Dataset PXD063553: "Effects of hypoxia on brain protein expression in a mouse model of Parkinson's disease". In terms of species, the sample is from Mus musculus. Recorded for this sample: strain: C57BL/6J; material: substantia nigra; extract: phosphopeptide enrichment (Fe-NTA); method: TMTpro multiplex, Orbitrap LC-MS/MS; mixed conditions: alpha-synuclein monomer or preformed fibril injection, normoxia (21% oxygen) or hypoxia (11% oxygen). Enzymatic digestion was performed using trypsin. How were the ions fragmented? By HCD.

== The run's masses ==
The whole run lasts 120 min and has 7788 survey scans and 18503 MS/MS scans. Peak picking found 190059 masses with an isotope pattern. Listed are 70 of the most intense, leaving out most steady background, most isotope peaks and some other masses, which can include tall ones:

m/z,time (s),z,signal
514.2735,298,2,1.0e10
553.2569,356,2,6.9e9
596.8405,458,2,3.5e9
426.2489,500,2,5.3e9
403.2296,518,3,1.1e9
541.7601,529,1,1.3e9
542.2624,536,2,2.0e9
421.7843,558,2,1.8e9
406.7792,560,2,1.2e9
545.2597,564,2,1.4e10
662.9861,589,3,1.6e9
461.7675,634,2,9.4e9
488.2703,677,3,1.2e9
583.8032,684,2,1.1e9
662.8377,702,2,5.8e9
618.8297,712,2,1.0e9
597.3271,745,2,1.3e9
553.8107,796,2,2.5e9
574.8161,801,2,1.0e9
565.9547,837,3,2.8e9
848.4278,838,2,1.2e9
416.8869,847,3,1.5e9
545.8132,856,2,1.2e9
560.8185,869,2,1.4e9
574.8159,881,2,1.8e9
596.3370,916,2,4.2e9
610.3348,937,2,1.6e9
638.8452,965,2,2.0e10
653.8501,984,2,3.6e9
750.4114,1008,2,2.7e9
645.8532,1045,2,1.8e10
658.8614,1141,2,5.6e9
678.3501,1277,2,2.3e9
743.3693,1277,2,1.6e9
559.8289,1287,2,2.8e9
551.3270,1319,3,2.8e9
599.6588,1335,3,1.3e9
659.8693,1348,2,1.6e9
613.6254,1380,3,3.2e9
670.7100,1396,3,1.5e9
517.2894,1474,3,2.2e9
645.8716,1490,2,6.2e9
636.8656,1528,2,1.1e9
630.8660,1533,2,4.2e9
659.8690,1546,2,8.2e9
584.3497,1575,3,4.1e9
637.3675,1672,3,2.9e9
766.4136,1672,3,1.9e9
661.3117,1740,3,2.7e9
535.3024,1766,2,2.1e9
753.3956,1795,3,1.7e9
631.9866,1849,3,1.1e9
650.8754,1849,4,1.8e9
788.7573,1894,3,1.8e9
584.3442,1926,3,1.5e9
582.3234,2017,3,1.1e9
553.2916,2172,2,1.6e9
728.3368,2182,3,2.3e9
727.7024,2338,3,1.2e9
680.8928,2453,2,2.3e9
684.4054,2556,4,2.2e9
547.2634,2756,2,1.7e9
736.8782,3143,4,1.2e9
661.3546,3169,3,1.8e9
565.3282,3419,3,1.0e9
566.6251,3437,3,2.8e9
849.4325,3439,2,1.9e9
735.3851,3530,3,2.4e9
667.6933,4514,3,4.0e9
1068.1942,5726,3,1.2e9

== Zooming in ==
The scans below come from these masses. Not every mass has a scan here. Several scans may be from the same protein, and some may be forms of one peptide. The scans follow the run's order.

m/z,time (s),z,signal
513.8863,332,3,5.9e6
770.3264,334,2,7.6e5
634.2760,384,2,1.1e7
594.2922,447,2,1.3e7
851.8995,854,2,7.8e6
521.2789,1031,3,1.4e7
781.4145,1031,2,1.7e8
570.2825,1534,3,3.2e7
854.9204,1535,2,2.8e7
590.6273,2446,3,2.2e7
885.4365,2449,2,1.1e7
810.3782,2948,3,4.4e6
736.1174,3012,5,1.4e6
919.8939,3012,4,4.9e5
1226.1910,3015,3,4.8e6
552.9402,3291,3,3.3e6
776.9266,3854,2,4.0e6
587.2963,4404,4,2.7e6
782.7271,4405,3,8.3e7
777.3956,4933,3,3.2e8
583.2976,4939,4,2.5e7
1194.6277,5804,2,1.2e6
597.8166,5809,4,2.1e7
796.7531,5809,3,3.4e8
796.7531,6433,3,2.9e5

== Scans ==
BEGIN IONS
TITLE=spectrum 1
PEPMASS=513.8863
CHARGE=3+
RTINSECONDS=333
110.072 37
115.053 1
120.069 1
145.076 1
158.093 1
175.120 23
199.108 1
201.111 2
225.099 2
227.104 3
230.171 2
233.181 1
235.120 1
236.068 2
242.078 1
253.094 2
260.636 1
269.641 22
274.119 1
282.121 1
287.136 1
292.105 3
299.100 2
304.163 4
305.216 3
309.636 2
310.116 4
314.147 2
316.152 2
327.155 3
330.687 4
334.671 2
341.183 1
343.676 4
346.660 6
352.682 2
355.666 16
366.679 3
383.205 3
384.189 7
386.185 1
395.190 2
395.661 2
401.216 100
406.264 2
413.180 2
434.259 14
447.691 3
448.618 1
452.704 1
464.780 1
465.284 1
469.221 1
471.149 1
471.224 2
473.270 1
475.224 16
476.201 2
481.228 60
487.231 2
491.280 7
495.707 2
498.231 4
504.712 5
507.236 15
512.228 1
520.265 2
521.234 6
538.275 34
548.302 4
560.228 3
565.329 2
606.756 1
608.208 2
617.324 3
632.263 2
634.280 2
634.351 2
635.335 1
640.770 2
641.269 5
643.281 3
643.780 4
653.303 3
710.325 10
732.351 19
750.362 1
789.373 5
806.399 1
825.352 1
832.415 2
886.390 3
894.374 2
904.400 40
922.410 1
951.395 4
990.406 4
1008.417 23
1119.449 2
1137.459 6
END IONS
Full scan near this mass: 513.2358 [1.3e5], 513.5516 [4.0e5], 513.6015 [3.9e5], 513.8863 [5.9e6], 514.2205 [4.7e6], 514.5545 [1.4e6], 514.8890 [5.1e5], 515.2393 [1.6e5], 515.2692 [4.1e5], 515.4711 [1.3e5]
Fragment annotation: y1 +R at 175.120, y2 +E at 304.163, y3 +P at 401.216, y3²⁺ at 201.111, y4 +H at 538.275, y4²⁺ at 269.641, y5 +D at 653.303, y5²⁺ at 327.155, y6 +G at 710.325, y6²⁺ at 355.666, y7 +D at 825.352, y7²⁺ at 413.180, b1 +[+304.2071]-E at 434.259, b2 +G at 491.280, b3 +G at 548.302, y1-NH3 at 158.093, y2-NH3 at 287.136, y3-H2O at 383.205, y3-NH3 at 384.189, y4-H2O at 520.265, y4-H2O²⁺ at 260.636, y6-H2O²⁺ at 346.660, y8-H3PO4 at 894.374, y8-H3PO4²⁺ at 447.691, y9-H3PO4 at 951.395, y9-H3PO4²⁺ at 476.201, y10-H3PO4 at 1008.417, y10-H3PO4²⁺ at 504.712, b2-H2O at 473.270, b4-H3PO4 at 617.324, b5-H3PO4 at 732.351, b6-H3PO4 at 789.373, b7-H3PO4 at 904.400, b8-H3PO4²⁺ at 521.234, b10-H3PO4²⁺ at 634.280, a1 at 406.264, p-H3PO4³⁺ at 481.228, internal PE-CO at 199.108, internal DH-CO at 225.099, internal PE at 227.104, internal HP at 235.120, internal DH at 253.094, internal GDH at 310.116, immonium H at 110.072, tag ion at 305.216
What it could be:
1) [+304.2071]-EGGS[+79.9663]DGDHPER 99%
Protein: 17S U2 SnRNP complex component HTATSF1 (Htatsf1, Q8BGC0)

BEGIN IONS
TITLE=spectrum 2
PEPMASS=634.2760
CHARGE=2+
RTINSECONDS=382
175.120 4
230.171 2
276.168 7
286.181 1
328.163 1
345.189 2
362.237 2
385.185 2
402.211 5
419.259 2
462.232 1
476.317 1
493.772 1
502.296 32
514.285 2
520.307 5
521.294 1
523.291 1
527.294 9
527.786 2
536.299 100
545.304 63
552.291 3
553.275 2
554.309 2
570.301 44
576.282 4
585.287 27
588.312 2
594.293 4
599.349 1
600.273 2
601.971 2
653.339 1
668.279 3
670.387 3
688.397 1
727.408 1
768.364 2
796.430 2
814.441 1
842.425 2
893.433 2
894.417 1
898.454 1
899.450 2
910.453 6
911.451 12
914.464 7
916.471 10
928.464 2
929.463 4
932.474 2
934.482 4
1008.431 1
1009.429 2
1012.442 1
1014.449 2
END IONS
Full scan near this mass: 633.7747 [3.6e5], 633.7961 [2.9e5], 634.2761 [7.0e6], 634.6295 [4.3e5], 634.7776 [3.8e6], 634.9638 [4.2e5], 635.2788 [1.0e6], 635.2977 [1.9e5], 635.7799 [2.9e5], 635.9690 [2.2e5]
Fragment annotation: y1 +R at 175.120, y2 +T at 276.168, y6 at 668.279, b1 +[+304.2071]-G at 362.237, b2 +G at 419.259, b3 +T[+79.9663] at 600.273, b5 +PA at 768.364, y3-H3PO4 at 345.189, y4-H3PO4 at 402.211, y6-H3PO4 at 570.301, b3-H3PO4 at 502.296, b4-H3PO4 at 599.349, b5-H3PO4 at 670.387, b6-H3PO4 at 727.408, p-H3PO4²⁺ at 585.287
What it could be:
1) [+304.2071]-GGT[+79.9663]PAGS[+79.9663]TR 85%
2) [+304.2071]-GGT[+79.9663]PAGST[+79.9663]R 10%
The fragments leave the site open.
Protein: Dihydropyrimidinase-related protein 3 (Dpysl3, Q62188)

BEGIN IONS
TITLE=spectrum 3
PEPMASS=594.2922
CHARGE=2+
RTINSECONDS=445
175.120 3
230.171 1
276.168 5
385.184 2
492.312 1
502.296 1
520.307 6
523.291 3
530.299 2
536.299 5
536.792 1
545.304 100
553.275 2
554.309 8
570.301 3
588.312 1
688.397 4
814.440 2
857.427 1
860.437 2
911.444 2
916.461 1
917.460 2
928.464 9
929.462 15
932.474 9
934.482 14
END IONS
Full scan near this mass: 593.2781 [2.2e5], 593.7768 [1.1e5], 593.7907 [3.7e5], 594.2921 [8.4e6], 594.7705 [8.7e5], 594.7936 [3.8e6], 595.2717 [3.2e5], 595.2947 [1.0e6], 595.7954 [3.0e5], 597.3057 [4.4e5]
Against scan 2, the neutral mass is about 79.97 Da lighter. The peaks in common include that scan's y1 and y2. Shifted by that mass: scan 2's b3 to 520.307, b5 to 688.397.
Fragment annotation: y1 +R at 175.120, y2 +T at 276.168, b3 +[+304.2071]-GGT at 520.307, b5 +PA at 688.397, y6-H3PO4 at 570.301, b3-H2O at 502.296, b7-H3PO4 at 814.440, a3 at 492.312, p-H3PO4²⁺ at 545.304
What it could be:
1) [+304.2071]-GGTPAGS[+79.9663]TR 95%
Protein: Dihydropyrimidinase-related protein 3 (Dpysl3, Q62188)

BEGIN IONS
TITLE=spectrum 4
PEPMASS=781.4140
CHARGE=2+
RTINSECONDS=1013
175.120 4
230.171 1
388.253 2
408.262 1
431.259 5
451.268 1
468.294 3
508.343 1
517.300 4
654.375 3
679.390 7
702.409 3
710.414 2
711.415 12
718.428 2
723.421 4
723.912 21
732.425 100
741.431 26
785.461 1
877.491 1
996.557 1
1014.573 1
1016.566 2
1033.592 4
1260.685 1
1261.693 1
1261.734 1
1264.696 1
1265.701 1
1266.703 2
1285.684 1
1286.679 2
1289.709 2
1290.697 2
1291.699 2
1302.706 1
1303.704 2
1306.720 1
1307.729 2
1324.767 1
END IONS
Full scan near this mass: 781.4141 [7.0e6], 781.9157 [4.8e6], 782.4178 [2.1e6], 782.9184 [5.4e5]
Fragment annotation: y1 +R at 175.120, y4 +PPV at 468.294, y6 +PN at 679.390, y9 +PTR at 1033.592, y9²⁺ at 517.300, y4-NH3 at 451.268, y9-NH3 at 1016.566, b2-H3PO4 at 431.259, b5-H3PO4 at 785.461, b7-H3PO4 at 996.557, p-H3PO4²⁺ at 732.425
What it could be:
1) [+304.2071]-GS[+79.9663]PTRPNPPVR 90%
Protein: Dihydropyrimidinase-related protein 3 (Dpysl3, Q62188)

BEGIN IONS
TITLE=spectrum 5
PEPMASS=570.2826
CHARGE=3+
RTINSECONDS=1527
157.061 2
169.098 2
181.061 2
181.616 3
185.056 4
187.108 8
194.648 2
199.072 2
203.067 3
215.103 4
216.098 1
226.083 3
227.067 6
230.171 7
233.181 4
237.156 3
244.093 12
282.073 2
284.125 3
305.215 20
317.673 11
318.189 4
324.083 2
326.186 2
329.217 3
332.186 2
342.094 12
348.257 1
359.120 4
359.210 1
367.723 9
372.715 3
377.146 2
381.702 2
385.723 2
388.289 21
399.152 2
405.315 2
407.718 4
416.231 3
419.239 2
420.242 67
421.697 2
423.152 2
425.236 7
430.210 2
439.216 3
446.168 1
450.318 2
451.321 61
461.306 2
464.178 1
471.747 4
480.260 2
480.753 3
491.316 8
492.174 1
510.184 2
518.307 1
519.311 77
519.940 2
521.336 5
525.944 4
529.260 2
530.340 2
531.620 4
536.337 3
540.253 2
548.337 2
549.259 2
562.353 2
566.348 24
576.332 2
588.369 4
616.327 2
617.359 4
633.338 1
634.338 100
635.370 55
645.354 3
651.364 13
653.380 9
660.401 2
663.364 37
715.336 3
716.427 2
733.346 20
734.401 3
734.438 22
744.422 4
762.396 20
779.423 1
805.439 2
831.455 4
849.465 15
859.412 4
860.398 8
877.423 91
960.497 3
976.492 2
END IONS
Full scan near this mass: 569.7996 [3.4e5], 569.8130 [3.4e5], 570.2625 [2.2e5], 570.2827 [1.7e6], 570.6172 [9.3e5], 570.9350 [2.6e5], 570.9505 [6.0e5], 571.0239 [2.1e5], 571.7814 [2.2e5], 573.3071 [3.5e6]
Fragment annotation: y1 +K[+304.2071] at 451.321, y2 +D at 566.348, y3 +S[+79.9663] at 733.346, b1 +[+304.2071]-D at 420.242, b2 +V at 519.311, b3 +D at 634.338, b4 +Q at 762.396, b5 +D at 877.423, b6 +V at 976.492, y2-H2O at 548.337, y3-H3PO4 at 635.370, y3-H2O at 715.336, y3-H3PO4²⁺ at 318.189, y4-H3PO4 at 734.438, y4-H3PO4²⁺ at 367.723, y5-H3PO4 at 849.465, y5-H3PO4²⁺ at 425.236, b3-H2O at 616.327, b5-H2O at 859.412, b5-NH3 at 860.398, a2 at 491.316, a4 at 734.401, internal VD-CO at 187.108, internal VD at 215.103, internal DQ-CO at 216.098, internal DQ at 244.093, internal DQD at 359.120, tag ion at 305.215
What it could be:
1) [+304.2071]-DVDQDVS[+79.9663]DK[+304.2071] 99%
Protein: 17S U2 SnRNP complex component HTATSF1 (Htatsf1, Q8BGC0)

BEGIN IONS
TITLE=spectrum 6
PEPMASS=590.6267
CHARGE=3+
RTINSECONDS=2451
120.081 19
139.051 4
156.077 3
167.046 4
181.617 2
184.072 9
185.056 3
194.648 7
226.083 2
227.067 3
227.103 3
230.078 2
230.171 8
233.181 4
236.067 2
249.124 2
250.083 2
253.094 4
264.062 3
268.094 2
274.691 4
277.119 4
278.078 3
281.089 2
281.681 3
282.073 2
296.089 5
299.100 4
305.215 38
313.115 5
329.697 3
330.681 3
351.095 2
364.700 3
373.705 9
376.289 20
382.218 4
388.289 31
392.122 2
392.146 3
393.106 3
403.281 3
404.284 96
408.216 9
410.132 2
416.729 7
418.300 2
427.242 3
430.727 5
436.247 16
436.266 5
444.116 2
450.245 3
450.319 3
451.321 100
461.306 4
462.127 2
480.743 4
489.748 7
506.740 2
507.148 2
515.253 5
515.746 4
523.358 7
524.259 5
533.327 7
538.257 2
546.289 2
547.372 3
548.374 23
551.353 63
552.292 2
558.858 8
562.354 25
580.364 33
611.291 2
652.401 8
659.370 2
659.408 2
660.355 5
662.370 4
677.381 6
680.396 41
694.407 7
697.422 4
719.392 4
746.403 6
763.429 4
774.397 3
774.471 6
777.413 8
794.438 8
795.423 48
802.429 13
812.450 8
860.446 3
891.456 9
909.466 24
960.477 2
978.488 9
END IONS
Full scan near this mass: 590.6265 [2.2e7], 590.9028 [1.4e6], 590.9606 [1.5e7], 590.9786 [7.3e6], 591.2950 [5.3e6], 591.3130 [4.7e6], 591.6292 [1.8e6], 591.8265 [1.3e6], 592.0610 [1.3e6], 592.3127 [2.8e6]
Fragment annotation: y1 +K[+304.2071] at 451.321, y2 +E at 580.364, y3 +N at 694.407, b1 +[+304.2071]-V at 404.284, b2 +F at 551.353, b3 +E at 680.396, b4 +D at 795.423, b5 +N at 909.466, y2-H2O at 562.354, y2-H2O²⁺ at 281.681, y3-NH3 at 677.381, y4-H3PO4 at 763.429, y4-H3PO4²⁺ at 382.218, b4-H2O at 777.413, b5-H2O at 891.456, b6-H3PO4 at 978.488, a1 at 376.289, a2 at 523.358, a3 at 652.401, internal DN at 230.078, internal FE-CO at 249.124, internal FE at 277.119, internal FED at 392.146, immonium F at 120.081, tag ion at 305.215
What it could be:
1) [+304.2071]-VFEDNS[+79.9663]NEK[+304.2071] 99%
Protein: 17S U2 SnRNP complex component HTATSF1 (Htatsf1, Q8BGC0)

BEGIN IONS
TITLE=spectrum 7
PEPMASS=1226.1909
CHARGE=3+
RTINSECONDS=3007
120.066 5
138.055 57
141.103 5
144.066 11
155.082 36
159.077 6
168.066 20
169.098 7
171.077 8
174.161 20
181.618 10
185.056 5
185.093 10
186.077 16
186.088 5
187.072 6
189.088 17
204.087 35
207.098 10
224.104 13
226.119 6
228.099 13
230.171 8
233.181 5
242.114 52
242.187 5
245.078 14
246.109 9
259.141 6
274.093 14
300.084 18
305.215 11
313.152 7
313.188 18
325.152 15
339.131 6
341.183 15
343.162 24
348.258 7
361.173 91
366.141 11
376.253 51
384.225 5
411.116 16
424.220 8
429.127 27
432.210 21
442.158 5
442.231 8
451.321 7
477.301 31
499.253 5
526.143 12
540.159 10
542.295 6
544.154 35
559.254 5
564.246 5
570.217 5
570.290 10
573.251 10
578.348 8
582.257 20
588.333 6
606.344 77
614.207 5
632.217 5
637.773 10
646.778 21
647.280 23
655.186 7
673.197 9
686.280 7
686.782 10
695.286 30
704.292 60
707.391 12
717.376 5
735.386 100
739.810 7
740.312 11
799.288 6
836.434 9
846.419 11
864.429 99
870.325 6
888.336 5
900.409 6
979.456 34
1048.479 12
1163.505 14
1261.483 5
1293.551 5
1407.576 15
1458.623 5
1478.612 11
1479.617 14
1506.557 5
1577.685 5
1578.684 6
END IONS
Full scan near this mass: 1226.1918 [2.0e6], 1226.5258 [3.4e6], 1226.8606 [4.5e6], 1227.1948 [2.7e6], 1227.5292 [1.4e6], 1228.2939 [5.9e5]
Fragment annotation: y1 +T at 120.066, y2 +S at 207.098, y4 +PG at 361.173, y5 +A at 432.210, b1 +[+304.2071]-A at 376.253, b2 +T at 477.301, b3 +E at 606.344, b4 +E at 735.386, b5 +E at 864.429, b6 +D at 979.456, b8 +S[+79.9663]D at 1261.483, y2-H2O at 189.088, y3-H2O at 246.109, y4-H2O at 343.162, b3-H2O at 588.333, b4-H2O at 717.376, b5-H2O at 846.419, b7-H3PO4 at 1048.479, b8-H3PO4 at 1163.505, b10-H3PO4 at 1407.576, b11-H3PO4 at 1478.612, b12-H3PO4 at 1577.685, a1 at 348.258, a3 at 578.348, a4 at 707.391, a5 at 836.434, internal AP-CO at 141.103, internal PG at 155.082, internal TG at 159.077, internal AP at 169.098, internal PS at 185.093, internal GQ at 186.088, internal DA at 187.072, internal PSG-H2O at 224.104, internal APG at 226.119, internal PSG at 242.114, internal ED at 245.078, internal APSG at 313.152, internal PSGV at 341.183, internal PSGVT at 442.231, internal PSGVTG at 499.253, tag ion at 305.215, b11-H3PO4 M+1 at 1479.617, b12-H3PO4 M+1 at 1578.684
What it could be:
1) [+304.2071]-ATEEEDS[+79.9663]DEDAVLAPSGVTGAGTGDEGDGQAPGST 90%
Protein: Ran-binding protein 3 (Ranbp3, Q9CT10)

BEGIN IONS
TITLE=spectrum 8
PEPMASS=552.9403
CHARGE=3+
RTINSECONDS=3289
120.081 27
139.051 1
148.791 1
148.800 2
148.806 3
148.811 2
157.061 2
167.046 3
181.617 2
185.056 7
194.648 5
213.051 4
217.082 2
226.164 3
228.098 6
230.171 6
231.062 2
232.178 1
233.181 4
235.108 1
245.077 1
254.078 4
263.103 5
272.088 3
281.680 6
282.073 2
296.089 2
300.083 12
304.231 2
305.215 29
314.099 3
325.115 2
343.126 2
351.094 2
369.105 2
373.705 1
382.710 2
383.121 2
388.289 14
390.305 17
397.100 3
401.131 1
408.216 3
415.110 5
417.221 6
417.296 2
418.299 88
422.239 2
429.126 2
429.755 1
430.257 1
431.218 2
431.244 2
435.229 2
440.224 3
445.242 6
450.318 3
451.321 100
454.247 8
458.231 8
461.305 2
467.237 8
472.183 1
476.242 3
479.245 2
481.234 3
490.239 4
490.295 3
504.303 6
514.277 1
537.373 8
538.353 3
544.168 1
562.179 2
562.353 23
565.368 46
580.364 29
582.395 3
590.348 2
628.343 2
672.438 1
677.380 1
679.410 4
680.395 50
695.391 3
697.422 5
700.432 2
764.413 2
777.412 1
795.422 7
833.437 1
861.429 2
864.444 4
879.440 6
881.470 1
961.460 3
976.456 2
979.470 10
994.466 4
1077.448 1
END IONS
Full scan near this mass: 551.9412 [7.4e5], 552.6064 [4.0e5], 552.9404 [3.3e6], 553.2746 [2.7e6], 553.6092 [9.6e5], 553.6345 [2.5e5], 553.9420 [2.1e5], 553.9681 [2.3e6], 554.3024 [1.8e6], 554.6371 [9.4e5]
Fragment annotation: y1 +K[+304.2071] at 451.321, y1²⁺ at 226.164, y2 +E at 580.364, y3 +D at 695.391, b1 +[+304.2071]-L at 418.299, b2 +F at 565.368, b3 +D at 680.395, b4 +D at 795.422, b6 +S[+79.9663]D at 1077.448, y2-H2O at 562.353, y2-H2O²⁺ at 281.680, y3-H2O at 677.380, y4-H3PO4 at 764.413, y4-H3PO4²⁺ at 382.710, y5-H3PO4 at 879.440, y5-H3PO4²⁺ at 440.224, y6-H3PO4 at 994.466, b4-H2O at 777.412, b5-H3PO4 at 864.444, b6-H3PO4 at 979.470, a1 at 390.305, a2 at 537.373, internal DE-CO at 217.082, internal DD at 231.062, internal FD-CO at 235.108, internal DE at 245.077, internal FD at 263.103, immonium F at 120.081, tag ion at 305.215
What it could be:
1) [+304.2071]-LFDDS[+79.9663]DEK[+304.2071] 99%
Protein: 17S U2 SnRNP complex component HTATSF1 (Htatsf1, Q8BGC0)

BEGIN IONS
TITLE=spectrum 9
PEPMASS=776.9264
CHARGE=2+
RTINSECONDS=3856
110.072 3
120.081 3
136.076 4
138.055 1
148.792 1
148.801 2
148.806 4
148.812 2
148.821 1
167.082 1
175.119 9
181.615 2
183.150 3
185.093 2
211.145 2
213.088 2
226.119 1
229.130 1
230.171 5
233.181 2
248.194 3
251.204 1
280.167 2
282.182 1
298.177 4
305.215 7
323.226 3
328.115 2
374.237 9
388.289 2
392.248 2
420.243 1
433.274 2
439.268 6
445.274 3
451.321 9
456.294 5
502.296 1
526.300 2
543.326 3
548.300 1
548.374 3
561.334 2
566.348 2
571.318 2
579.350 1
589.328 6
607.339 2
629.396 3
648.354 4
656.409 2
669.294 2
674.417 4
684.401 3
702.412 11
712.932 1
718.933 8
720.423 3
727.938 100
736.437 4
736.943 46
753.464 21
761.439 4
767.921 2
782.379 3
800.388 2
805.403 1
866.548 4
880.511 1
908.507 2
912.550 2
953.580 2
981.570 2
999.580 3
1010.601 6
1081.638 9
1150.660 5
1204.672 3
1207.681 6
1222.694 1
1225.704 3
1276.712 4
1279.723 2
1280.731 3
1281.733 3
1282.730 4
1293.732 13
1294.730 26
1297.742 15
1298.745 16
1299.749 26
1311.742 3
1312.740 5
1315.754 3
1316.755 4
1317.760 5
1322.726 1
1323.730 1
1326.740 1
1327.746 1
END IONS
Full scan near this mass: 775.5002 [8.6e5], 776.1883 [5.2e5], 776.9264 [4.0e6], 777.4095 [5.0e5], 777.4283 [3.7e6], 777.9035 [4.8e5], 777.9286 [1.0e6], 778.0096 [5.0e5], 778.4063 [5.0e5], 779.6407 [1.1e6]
Fragment annotation: y1 +R at 175.119, y4 +PLA at 456.294, y5 +S at 543.326, y6 +L at 656.409, y7 +P at 753.464, y8 +I at 866.548, y9 +S at 953.580, y10 +G at 1010.601, y11 +A at 1081.638, b5 at 800.388, y2-NH3 at 229.130, y4-NH3 at 439.268, y5-NH3 at 526.300, y7-NH3 at 736.437, b2-H3PO4 at 445.274, b3-H3PO4 at 502.296, b4-H3PO4 at 589.328, b4-H2O at 669.294, b5-H3PO4 at 702.412, b5-H2O at 782.379, b7-H3PO4 at 912.550, b8-H3PO4 at 999.580, p-H3PO4²⁺ at 727.938, p-H2O²⁺ at 767.921, internal SIP-H2O at 280.167, internal PLA at 282.182, internal SIP at 298.177, internal PLSPLA at 579.350, tag ion at 305.215
What it could be:
1) [+304.2071]-S[+79.9663]AGSIPLSPLAR 99%
Protein: Microtubule-associated serine/threonine-protein kinase 4 (Mast4, Q811L6)

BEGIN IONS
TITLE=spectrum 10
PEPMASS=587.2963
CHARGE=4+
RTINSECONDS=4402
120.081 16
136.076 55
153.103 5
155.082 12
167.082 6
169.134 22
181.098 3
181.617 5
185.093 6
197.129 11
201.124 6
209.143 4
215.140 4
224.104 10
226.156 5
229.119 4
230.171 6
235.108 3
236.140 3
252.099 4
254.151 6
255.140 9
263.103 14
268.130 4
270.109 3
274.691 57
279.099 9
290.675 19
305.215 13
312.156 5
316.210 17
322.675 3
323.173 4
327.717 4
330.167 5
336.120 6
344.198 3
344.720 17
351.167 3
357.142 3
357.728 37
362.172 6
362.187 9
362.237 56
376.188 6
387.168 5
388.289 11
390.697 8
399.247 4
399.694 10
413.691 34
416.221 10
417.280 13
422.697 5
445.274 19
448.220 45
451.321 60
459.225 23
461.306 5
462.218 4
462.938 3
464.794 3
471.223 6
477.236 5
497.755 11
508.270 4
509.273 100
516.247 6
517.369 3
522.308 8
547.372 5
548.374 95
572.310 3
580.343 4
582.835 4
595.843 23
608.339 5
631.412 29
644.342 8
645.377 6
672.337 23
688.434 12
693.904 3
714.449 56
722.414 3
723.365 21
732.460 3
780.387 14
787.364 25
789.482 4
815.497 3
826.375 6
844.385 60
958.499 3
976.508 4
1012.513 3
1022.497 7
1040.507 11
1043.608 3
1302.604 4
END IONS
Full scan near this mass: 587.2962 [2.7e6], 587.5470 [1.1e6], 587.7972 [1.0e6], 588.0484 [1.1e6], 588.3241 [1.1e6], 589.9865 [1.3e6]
Fragment annotation: y1 +K[+304.2071] at 451.321, y2 +P at 548.374, y2²⁺ at 274.691, b1 +[+304.2071]-G at 362.237, b2 +M[+15.9949] at 509.273, b3 +Y at 672.337, b4 +D at 787.364, b5 +G at 844.385, b7 +PV at 1040.507, b9 +FD at 1302.604, y3-H3PO4 at 631.412, y3-H3PO4²⁺ at 316.210, y4-H3PO4 at 732.460, b2-CH4SO at 445.274, b3-CH4SO at 608.339, b4-CH4SO at 723.365, b5-CH4SO at 780.387, b5-H2O at 826.375, b7-CH4SO at 976.508, b7-H2O at 1022.497, a3 at 644.342, a7 at 1012.513, internal GP at 155.082, internal PV-CO at 169.134, internal PV at 197.129, internal DL-CO at 201.124, internal LT at 215.140, internal DL at 229.119, internal FD-CO at 235.108, internal GPV at 254.151, internal FD at 263.103, internal DGP at 270.109, internal YD at 279.099, internal DLT-H2O at 312.156, internal DLT at 330.167, internal YDG at 336.120, internal PVF at 344.198, internal VFD at 362.172, internal FDL at 376.188, internal PVFD at 459.225, internal FDLT at 477.236, internal PVFDL at 572.310, immonium F at 120.081, immonium Y at 136.076, tag ion at 305.215
What it could be:
1) [+304.2071]-GM[+15.9949]YDGPVFDLTTT[+79.9663]PK[+304.2071] 98%
Protein: Dihydropyrimidinase-related protein 3 (Dpysl3, Q62188)

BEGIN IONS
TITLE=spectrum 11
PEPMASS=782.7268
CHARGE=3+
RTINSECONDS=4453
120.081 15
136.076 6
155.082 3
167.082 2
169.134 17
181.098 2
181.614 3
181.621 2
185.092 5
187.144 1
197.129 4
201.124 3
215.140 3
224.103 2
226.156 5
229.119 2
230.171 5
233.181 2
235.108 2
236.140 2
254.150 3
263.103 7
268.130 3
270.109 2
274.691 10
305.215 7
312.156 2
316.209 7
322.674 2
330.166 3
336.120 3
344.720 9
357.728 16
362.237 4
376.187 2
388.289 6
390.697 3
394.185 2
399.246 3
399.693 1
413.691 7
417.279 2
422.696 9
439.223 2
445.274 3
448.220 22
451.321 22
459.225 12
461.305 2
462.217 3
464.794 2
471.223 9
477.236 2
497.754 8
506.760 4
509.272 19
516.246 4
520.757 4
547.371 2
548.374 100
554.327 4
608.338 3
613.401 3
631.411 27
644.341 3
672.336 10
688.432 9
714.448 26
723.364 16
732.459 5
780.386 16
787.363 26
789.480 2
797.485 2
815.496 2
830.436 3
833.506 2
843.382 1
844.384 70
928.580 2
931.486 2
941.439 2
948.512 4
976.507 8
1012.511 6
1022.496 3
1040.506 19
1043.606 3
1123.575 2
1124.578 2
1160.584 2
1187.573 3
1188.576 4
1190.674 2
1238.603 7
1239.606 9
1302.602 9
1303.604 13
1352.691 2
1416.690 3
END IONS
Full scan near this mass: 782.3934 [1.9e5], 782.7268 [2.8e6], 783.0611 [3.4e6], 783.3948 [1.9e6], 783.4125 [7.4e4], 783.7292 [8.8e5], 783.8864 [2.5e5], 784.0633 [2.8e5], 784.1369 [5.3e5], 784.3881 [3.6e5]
The same neutral mass as scan 10, in a different charge state. The peaks in common include scan 10's b3, b4, b5, b7, b9, y1, y2 and y2²⁺.
Fragment annotation: y1 +K[+304.2071] at 451.321, y2 +P at 548.374, y2²⁺ at 274.691, y4 +TT[+79.9663] at 830.436, y5 +T at 931.486, b1 +[+304.2071]-G at 362.237, b2 +M[+15.9949] at 509.272, b3 +Y at 672.336, b4 +D at 787.363, b5 +G at 844.384, b6 +P at 941.439, b7 +V at 1040.506, b8 +F at 1187.573, b9 +D at 1302.602, y3-H3PO4 at 631.411, y3-H3PO4²⁺ at 316.209, y4-H3PO4 at 732.459, y5-H3PO4 at 833.506, b2-CH4SO at 445.274, b3-CH4SO at 608.338, b4-CH4SO at 723.364, b5-CH4SO at 780.386, b7-CH4SO at 976.507, b7-H2O at 1022.496, b8-CH4SO at 1123.575, b9-CH4SO at 1238.603, a3 at 644.341, a7 at 1012.511, internal GP at 155.082, internal PV-CO at 169.134, internal LT-CO at 187.144, internal PV at 197.129, internal DL-CO at 201.124, internal LT at 215.140, internal DL at 229.119, internal FD-CO at 235.108, internal GPV at 254.150, internal FD at 263.103, internal DGP at 270.109, internal DLT-H2O at 312.156, internal DLT at 330.166, internal YDG at 336.120, internal FDL at 376.187, internal PVFD at 459.225, internal FDLT at 477.236, immonium F at 120.081, immonium Y at 136.076, tag ion at 305.215, b8-CH4SO M+1 at 1124.578, b8 M+1 at 1188.576, b9-CH4SO M+1 at 1239.606, b9 M+1 at 1303.604
What it could be:
1) [+304.2071]-GM[+15.9949]YDGPVFDLTTT[+79.9663]PK[+304.2071] 99%
Protein: Dihydropyrimidinase-related protein 3 (Dpysl3, Q62188)

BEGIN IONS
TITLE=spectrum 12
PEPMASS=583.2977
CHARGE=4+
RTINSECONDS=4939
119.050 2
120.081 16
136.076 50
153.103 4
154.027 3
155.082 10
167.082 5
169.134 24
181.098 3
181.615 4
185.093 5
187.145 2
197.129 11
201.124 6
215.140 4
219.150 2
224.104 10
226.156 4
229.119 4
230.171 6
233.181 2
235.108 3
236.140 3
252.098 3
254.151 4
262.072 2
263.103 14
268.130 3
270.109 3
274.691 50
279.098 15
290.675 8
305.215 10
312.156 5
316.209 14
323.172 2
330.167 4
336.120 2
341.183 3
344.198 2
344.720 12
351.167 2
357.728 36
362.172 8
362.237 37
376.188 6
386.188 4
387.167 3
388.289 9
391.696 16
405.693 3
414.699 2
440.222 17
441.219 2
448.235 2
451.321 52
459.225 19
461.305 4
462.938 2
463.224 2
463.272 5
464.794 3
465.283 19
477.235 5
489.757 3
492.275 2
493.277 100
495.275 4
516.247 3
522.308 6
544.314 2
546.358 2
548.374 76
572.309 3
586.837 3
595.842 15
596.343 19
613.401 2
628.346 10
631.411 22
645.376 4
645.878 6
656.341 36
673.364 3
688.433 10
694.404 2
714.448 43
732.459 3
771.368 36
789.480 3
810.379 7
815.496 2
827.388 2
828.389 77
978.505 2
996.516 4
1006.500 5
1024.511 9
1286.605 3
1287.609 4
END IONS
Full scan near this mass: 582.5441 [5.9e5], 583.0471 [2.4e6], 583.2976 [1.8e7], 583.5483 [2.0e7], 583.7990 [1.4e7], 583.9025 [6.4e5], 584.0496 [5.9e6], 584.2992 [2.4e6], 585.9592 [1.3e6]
Relative to scan 10, this peptide measures about 15.99 Da lighter. Recurring here: that scan's b1, y1, y2 and y2²⁺. Moved by the same mass: scan 10's b2 to 493.277, b3 to 656.341, b4 to 771.368, b5 to 828.389, b7 to 1024.511.
Fragment annotation: y1 +K[+304.2071] at 451.321, y2 +P at 548.374, y2²⁺ at 274.691, b1 +[+304.2071]-G at 362.237, b2 +M at 493.277, b3 +Y at 656.341, b4 +D at 771.368, b5 +G at 828.389, b7 +PV at 1024.511, b9 +FD at 1286.605, y3-H3PO4 at 631.411, y3-H3PO4²⁺ at 316.209, y4-H3PO4 at 732.459, b5-H2O at 810.379, b7-H2O at 1006.500, a2 at 465.283, a3 at 628.346, a7 at 996.516, internal GP at 155.082, internal PV-CO at 169.134, internal LT-CO at 187.145, internal PV at 197.129, internal DL-CO at 201.124, internal LT at 215.140, internal DL at 229.119, internal FD-CO at 235.108, internal GPV at 254.151, internal FD at 263.103, internal DGP at 270.109, internal YD at 279.098, internal DLT-H2O at 312.156, internal DLT at 330.167, internal YDG at 336.120, internal PVF at 344.198, internal VFD at 362.172, internal FDL at 376.188, internal PVFD at 459.225, internal FDLT at 477.235, internal PVFDL at 572.309, immonium F at 120.081, immonium Y at 136.076, tag ion at 305.215, b9 M+1 at 1287.609
What it could be:
1) [+304.2071]-GMYDGPVFDLTTT[+79.9663]PK[+304.2071] 98%
Protein: Dihydropyrimidinase-related protein 3 (Dpysl3, Q62188)

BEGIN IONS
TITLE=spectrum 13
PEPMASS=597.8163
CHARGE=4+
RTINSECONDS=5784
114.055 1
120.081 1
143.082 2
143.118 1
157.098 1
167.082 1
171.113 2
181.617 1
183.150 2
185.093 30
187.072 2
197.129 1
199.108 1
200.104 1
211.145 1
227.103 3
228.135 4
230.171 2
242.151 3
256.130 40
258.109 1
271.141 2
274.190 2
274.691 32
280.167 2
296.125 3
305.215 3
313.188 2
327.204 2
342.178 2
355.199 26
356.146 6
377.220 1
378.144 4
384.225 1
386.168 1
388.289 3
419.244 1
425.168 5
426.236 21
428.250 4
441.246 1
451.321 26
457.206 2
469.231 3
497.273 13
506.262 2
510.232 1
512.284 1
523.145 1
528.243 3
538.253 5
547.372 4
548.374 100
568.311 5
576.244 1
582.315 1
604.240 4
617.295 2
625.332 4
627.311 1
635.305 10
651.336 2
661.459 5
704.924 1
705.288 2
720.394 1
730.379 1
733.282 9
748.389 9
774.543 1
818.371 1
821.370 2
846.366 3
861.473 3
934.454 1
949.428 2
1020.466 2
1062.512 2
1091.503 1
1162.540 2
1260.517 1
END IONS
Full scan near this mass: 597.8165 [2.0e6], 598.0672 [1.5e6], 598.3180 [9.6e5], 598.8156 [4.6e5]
Fragment annotation: y1 +K[+304.2071] at 451.321, y2 +P at 548.374, y2²⁺ at 274.691, y3 +L at 661.459, y4 +L at 774.543, b1 +[+42.0106]-A at 114.055, b2 +A at 185.093, b3 +A at 256.130, b4 +V at 355.199, b5 +A at 426.236, b6 +A at 497.273, b7 +A at 568.311, b8 +G at 625.332, y10-H3PO4²⁺ at 704.924, b2-H2O at 167.082, a2 at 157.098, a3 at 228.135, a4 at 327.204, internal AA at 143.082, internal AV-CO at 143.118, internal AV at 171.113, internal PL-CO at 183.150, internal GE at 187.072, internal EP-CO at 199.108, internal AAG at 200.104, internal PL at 211.145, internal EP at 227.103, internal AAV at 242.151, internal AGE at 258.109, internal AAAG at 271.141, internal AAVA at 313.188, internal PEE at 356.146, internal PLS[+79.9663] at 378.144, internal PEEL at 469.231, internal S[+79.9663]PEE at 523.145, internal PEELL at 582.315, internal PLS[+79.9663]PE at 604.240, internal PLS[+79.9663]PEE at 733.282, tag ion at 305.215
What it could be:
1) [+42.0106]-AAAVAAAGAGEPLS[+79.9663]PEELLPK[+304.2071] 99%
Protein: Mitochondrial import receptor subunit TOM22 homolog (Tomm22, Q9CPQ3)

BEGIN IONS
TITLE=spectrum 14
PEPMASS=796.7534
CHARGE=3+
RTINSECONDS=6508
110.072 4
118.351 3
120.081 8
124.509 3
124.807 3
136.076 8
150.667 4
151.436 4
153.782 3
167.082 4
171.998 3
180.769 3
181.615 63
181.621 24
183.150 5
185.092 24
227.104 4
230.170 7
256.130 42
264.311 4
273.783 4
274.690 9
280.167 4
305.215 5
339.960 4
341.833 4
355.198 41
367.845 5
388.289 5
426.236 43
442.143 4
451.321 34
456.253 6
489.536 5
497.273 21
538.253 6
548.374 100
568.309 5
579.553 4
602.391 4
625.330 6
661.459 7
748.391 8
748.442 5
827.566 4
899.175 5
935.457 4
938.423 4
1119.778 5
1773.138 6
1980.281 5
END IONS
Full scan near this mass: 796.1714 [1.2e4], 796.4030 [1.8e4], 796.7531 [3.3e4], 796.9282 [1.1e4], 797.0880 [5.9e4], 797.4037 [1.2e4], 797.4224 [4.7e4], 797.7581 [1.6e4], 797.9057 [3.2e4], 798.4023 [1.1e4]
The same neutral mass as scan 13, in a different charge state, but 12 min later. Recurring here: scan 13's b5, b6, b7, b8, y1, y2, y2²⁺ and y3.
Fragment annotation: y1 +K[+304.2071] at 451.321, y2 +P at 548.374, y2²⁺ at 274.690, y3 +L at 661.459, b2 +[+42.0106]-AA at 185.092, b3 +A at 256.130, b4 +V at 355.198, b5 +A at 426.236, b6 +A at 497.273, b7 +A at 568.309, b8 +G at 625.330, b2-H2O at 167.082, internal EP at 227.104, tag ion at 305.215
What it could be:
1) [+42.0106]-AAAVAAAGAGEPLS[+79.9663]PEELLPK[+304.2071] 99%
Protein: Mitochondrial import receptor subunit TOM22 homolog (Tomm22, Q9CPQ3)

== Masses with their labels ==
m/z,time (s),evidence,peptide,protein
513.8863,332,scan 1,[+304.2071]-EGGS[+79.9663]DGDHPER,Htatsf1
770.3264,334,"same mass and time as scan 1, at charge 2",[+304.2071]-EGGS[+79.9663]DGDHPER,Htatsf1
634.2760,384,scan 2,[+304.2071]-GGT[+79.9663]PAGS[+79.9663]TR (site uncertain),Dpysl3
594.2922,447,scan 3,[+304.2071]-GGTPAGS[+79.9663]TR,Dpysl3
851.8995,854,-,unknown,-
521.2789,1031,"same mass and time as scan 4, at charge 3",[+304.2071]-GS[+79.9663]PTRPNPPVR,Dpysl3
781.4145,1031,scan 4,[+304.2071]-GS[+79.9663]PTRPNPPVR,Dpysl3
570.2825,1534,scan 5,[+304.2071]-DVDQDVS[+79.9663]DK[+304.2071],Htatsf1
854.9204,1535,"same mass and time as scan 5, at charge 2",[+304.2071]-DVDQDVS[+79.9663]DK[+304.2071],Htatsf1
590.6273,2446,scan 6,[+304.2071]-VFEDNS[+79.9663]NEK[+304.2071],Htatsf1
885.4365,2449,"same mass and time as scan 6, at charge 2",[+304.2071]-VFEDNS[+79.9663]NEK[+304.2071],Htatsf1
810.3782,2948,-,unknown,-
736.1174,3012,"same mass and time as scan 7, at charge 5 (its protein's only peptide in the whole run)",[+304.2071]-ATEEEDS[+79.9663]DEDAVLAPSGVTGAGTGDEGDGQAPGST,Ranbp3 (rests on one peptide)
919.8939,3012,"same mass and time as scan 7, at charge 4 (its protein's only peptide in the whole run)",[+304.2071]-ATEEEDS[+79.9663]DEDAVLAPSGVTGAGTGDEGDGQAPGST,Ranbp3 (rests on one peptide)
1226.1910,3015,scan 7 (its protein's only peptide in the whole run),[+304.2071]-ATEEEDS[+79.9663]DEDAVLAPSGVTGAGTGDEGDGQAPGST,Ranbp3 (rests on one peptide)
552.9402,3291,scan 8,[+304.2071]-LFDDS[+79.9663]DEK[+304.2071],Htatsf1
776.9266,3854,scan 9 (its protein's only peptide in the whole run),[+304.2071]-S[+79.9663]AGSIPLSPLAR,Mast4 (rests on one peptide)
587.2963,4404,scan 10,[+304.2071]-GM[+15.9949]YDGPVFDLTTT[+79.9663]PK[+304.2071],Dpysl3
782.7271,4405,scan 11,[+304.2071]-GM[+15.9949]YDGPVFDLTTT[+79.9663]PK[+304.2071],Dpysl3
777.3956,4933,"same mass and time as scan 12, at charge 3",[+304.2071]-GMYDGPVFDLTTT[+79.9663]PK[+304.2071],Dpysl3
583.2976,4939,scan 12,[+304.2071]-GMYDGPVFDLTTT[+79.9663]PK[+304.2071],Dpysl3
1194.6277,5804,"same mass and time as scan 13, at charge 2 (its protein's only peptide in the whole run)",[+42.0106]-AAAVAAAGAGEPLS[+79.9663]PEELLPK[+304.2071],Tomm22 (rests on one peptide)
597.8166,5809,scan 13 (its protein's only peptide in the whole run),[+42.0106]-AAAVAAAGAGEPLS[+79.9663]PEELLPK[+304.2071],Tomm22 (rests on one peptide)
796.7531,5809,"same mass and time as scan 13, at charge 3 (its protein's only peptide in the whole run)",[+42.0106]-AAAVAAAGAGEPLS[+79.9663]PEELLPK[+304.2071],Tomm22 (rests on one peptide)
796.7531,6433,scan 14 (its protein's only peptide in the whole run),[+42.0106]-AAAVAAAGAGEPLS[+79.9663]PEELLPK[+304.2071],Tomm22 (rests on one peptide)

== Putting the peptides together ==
- Scans 1, 5, 6 and 8: 4 peptides of 17S U2 SnRNP complex component HTATSF1 (Htatsf1, Q8BGC0). These scans cover residues 452-462, 572-580, 675-682 and 700-708 of its 757 residues.
- Scans 2, 3, 4, 10, 11 and 12: 3 peptides of Dihydropyrimidinase-related protein 3 (Dpysl3, Q62188). These scans cover residues 497-531 of its 570 residues.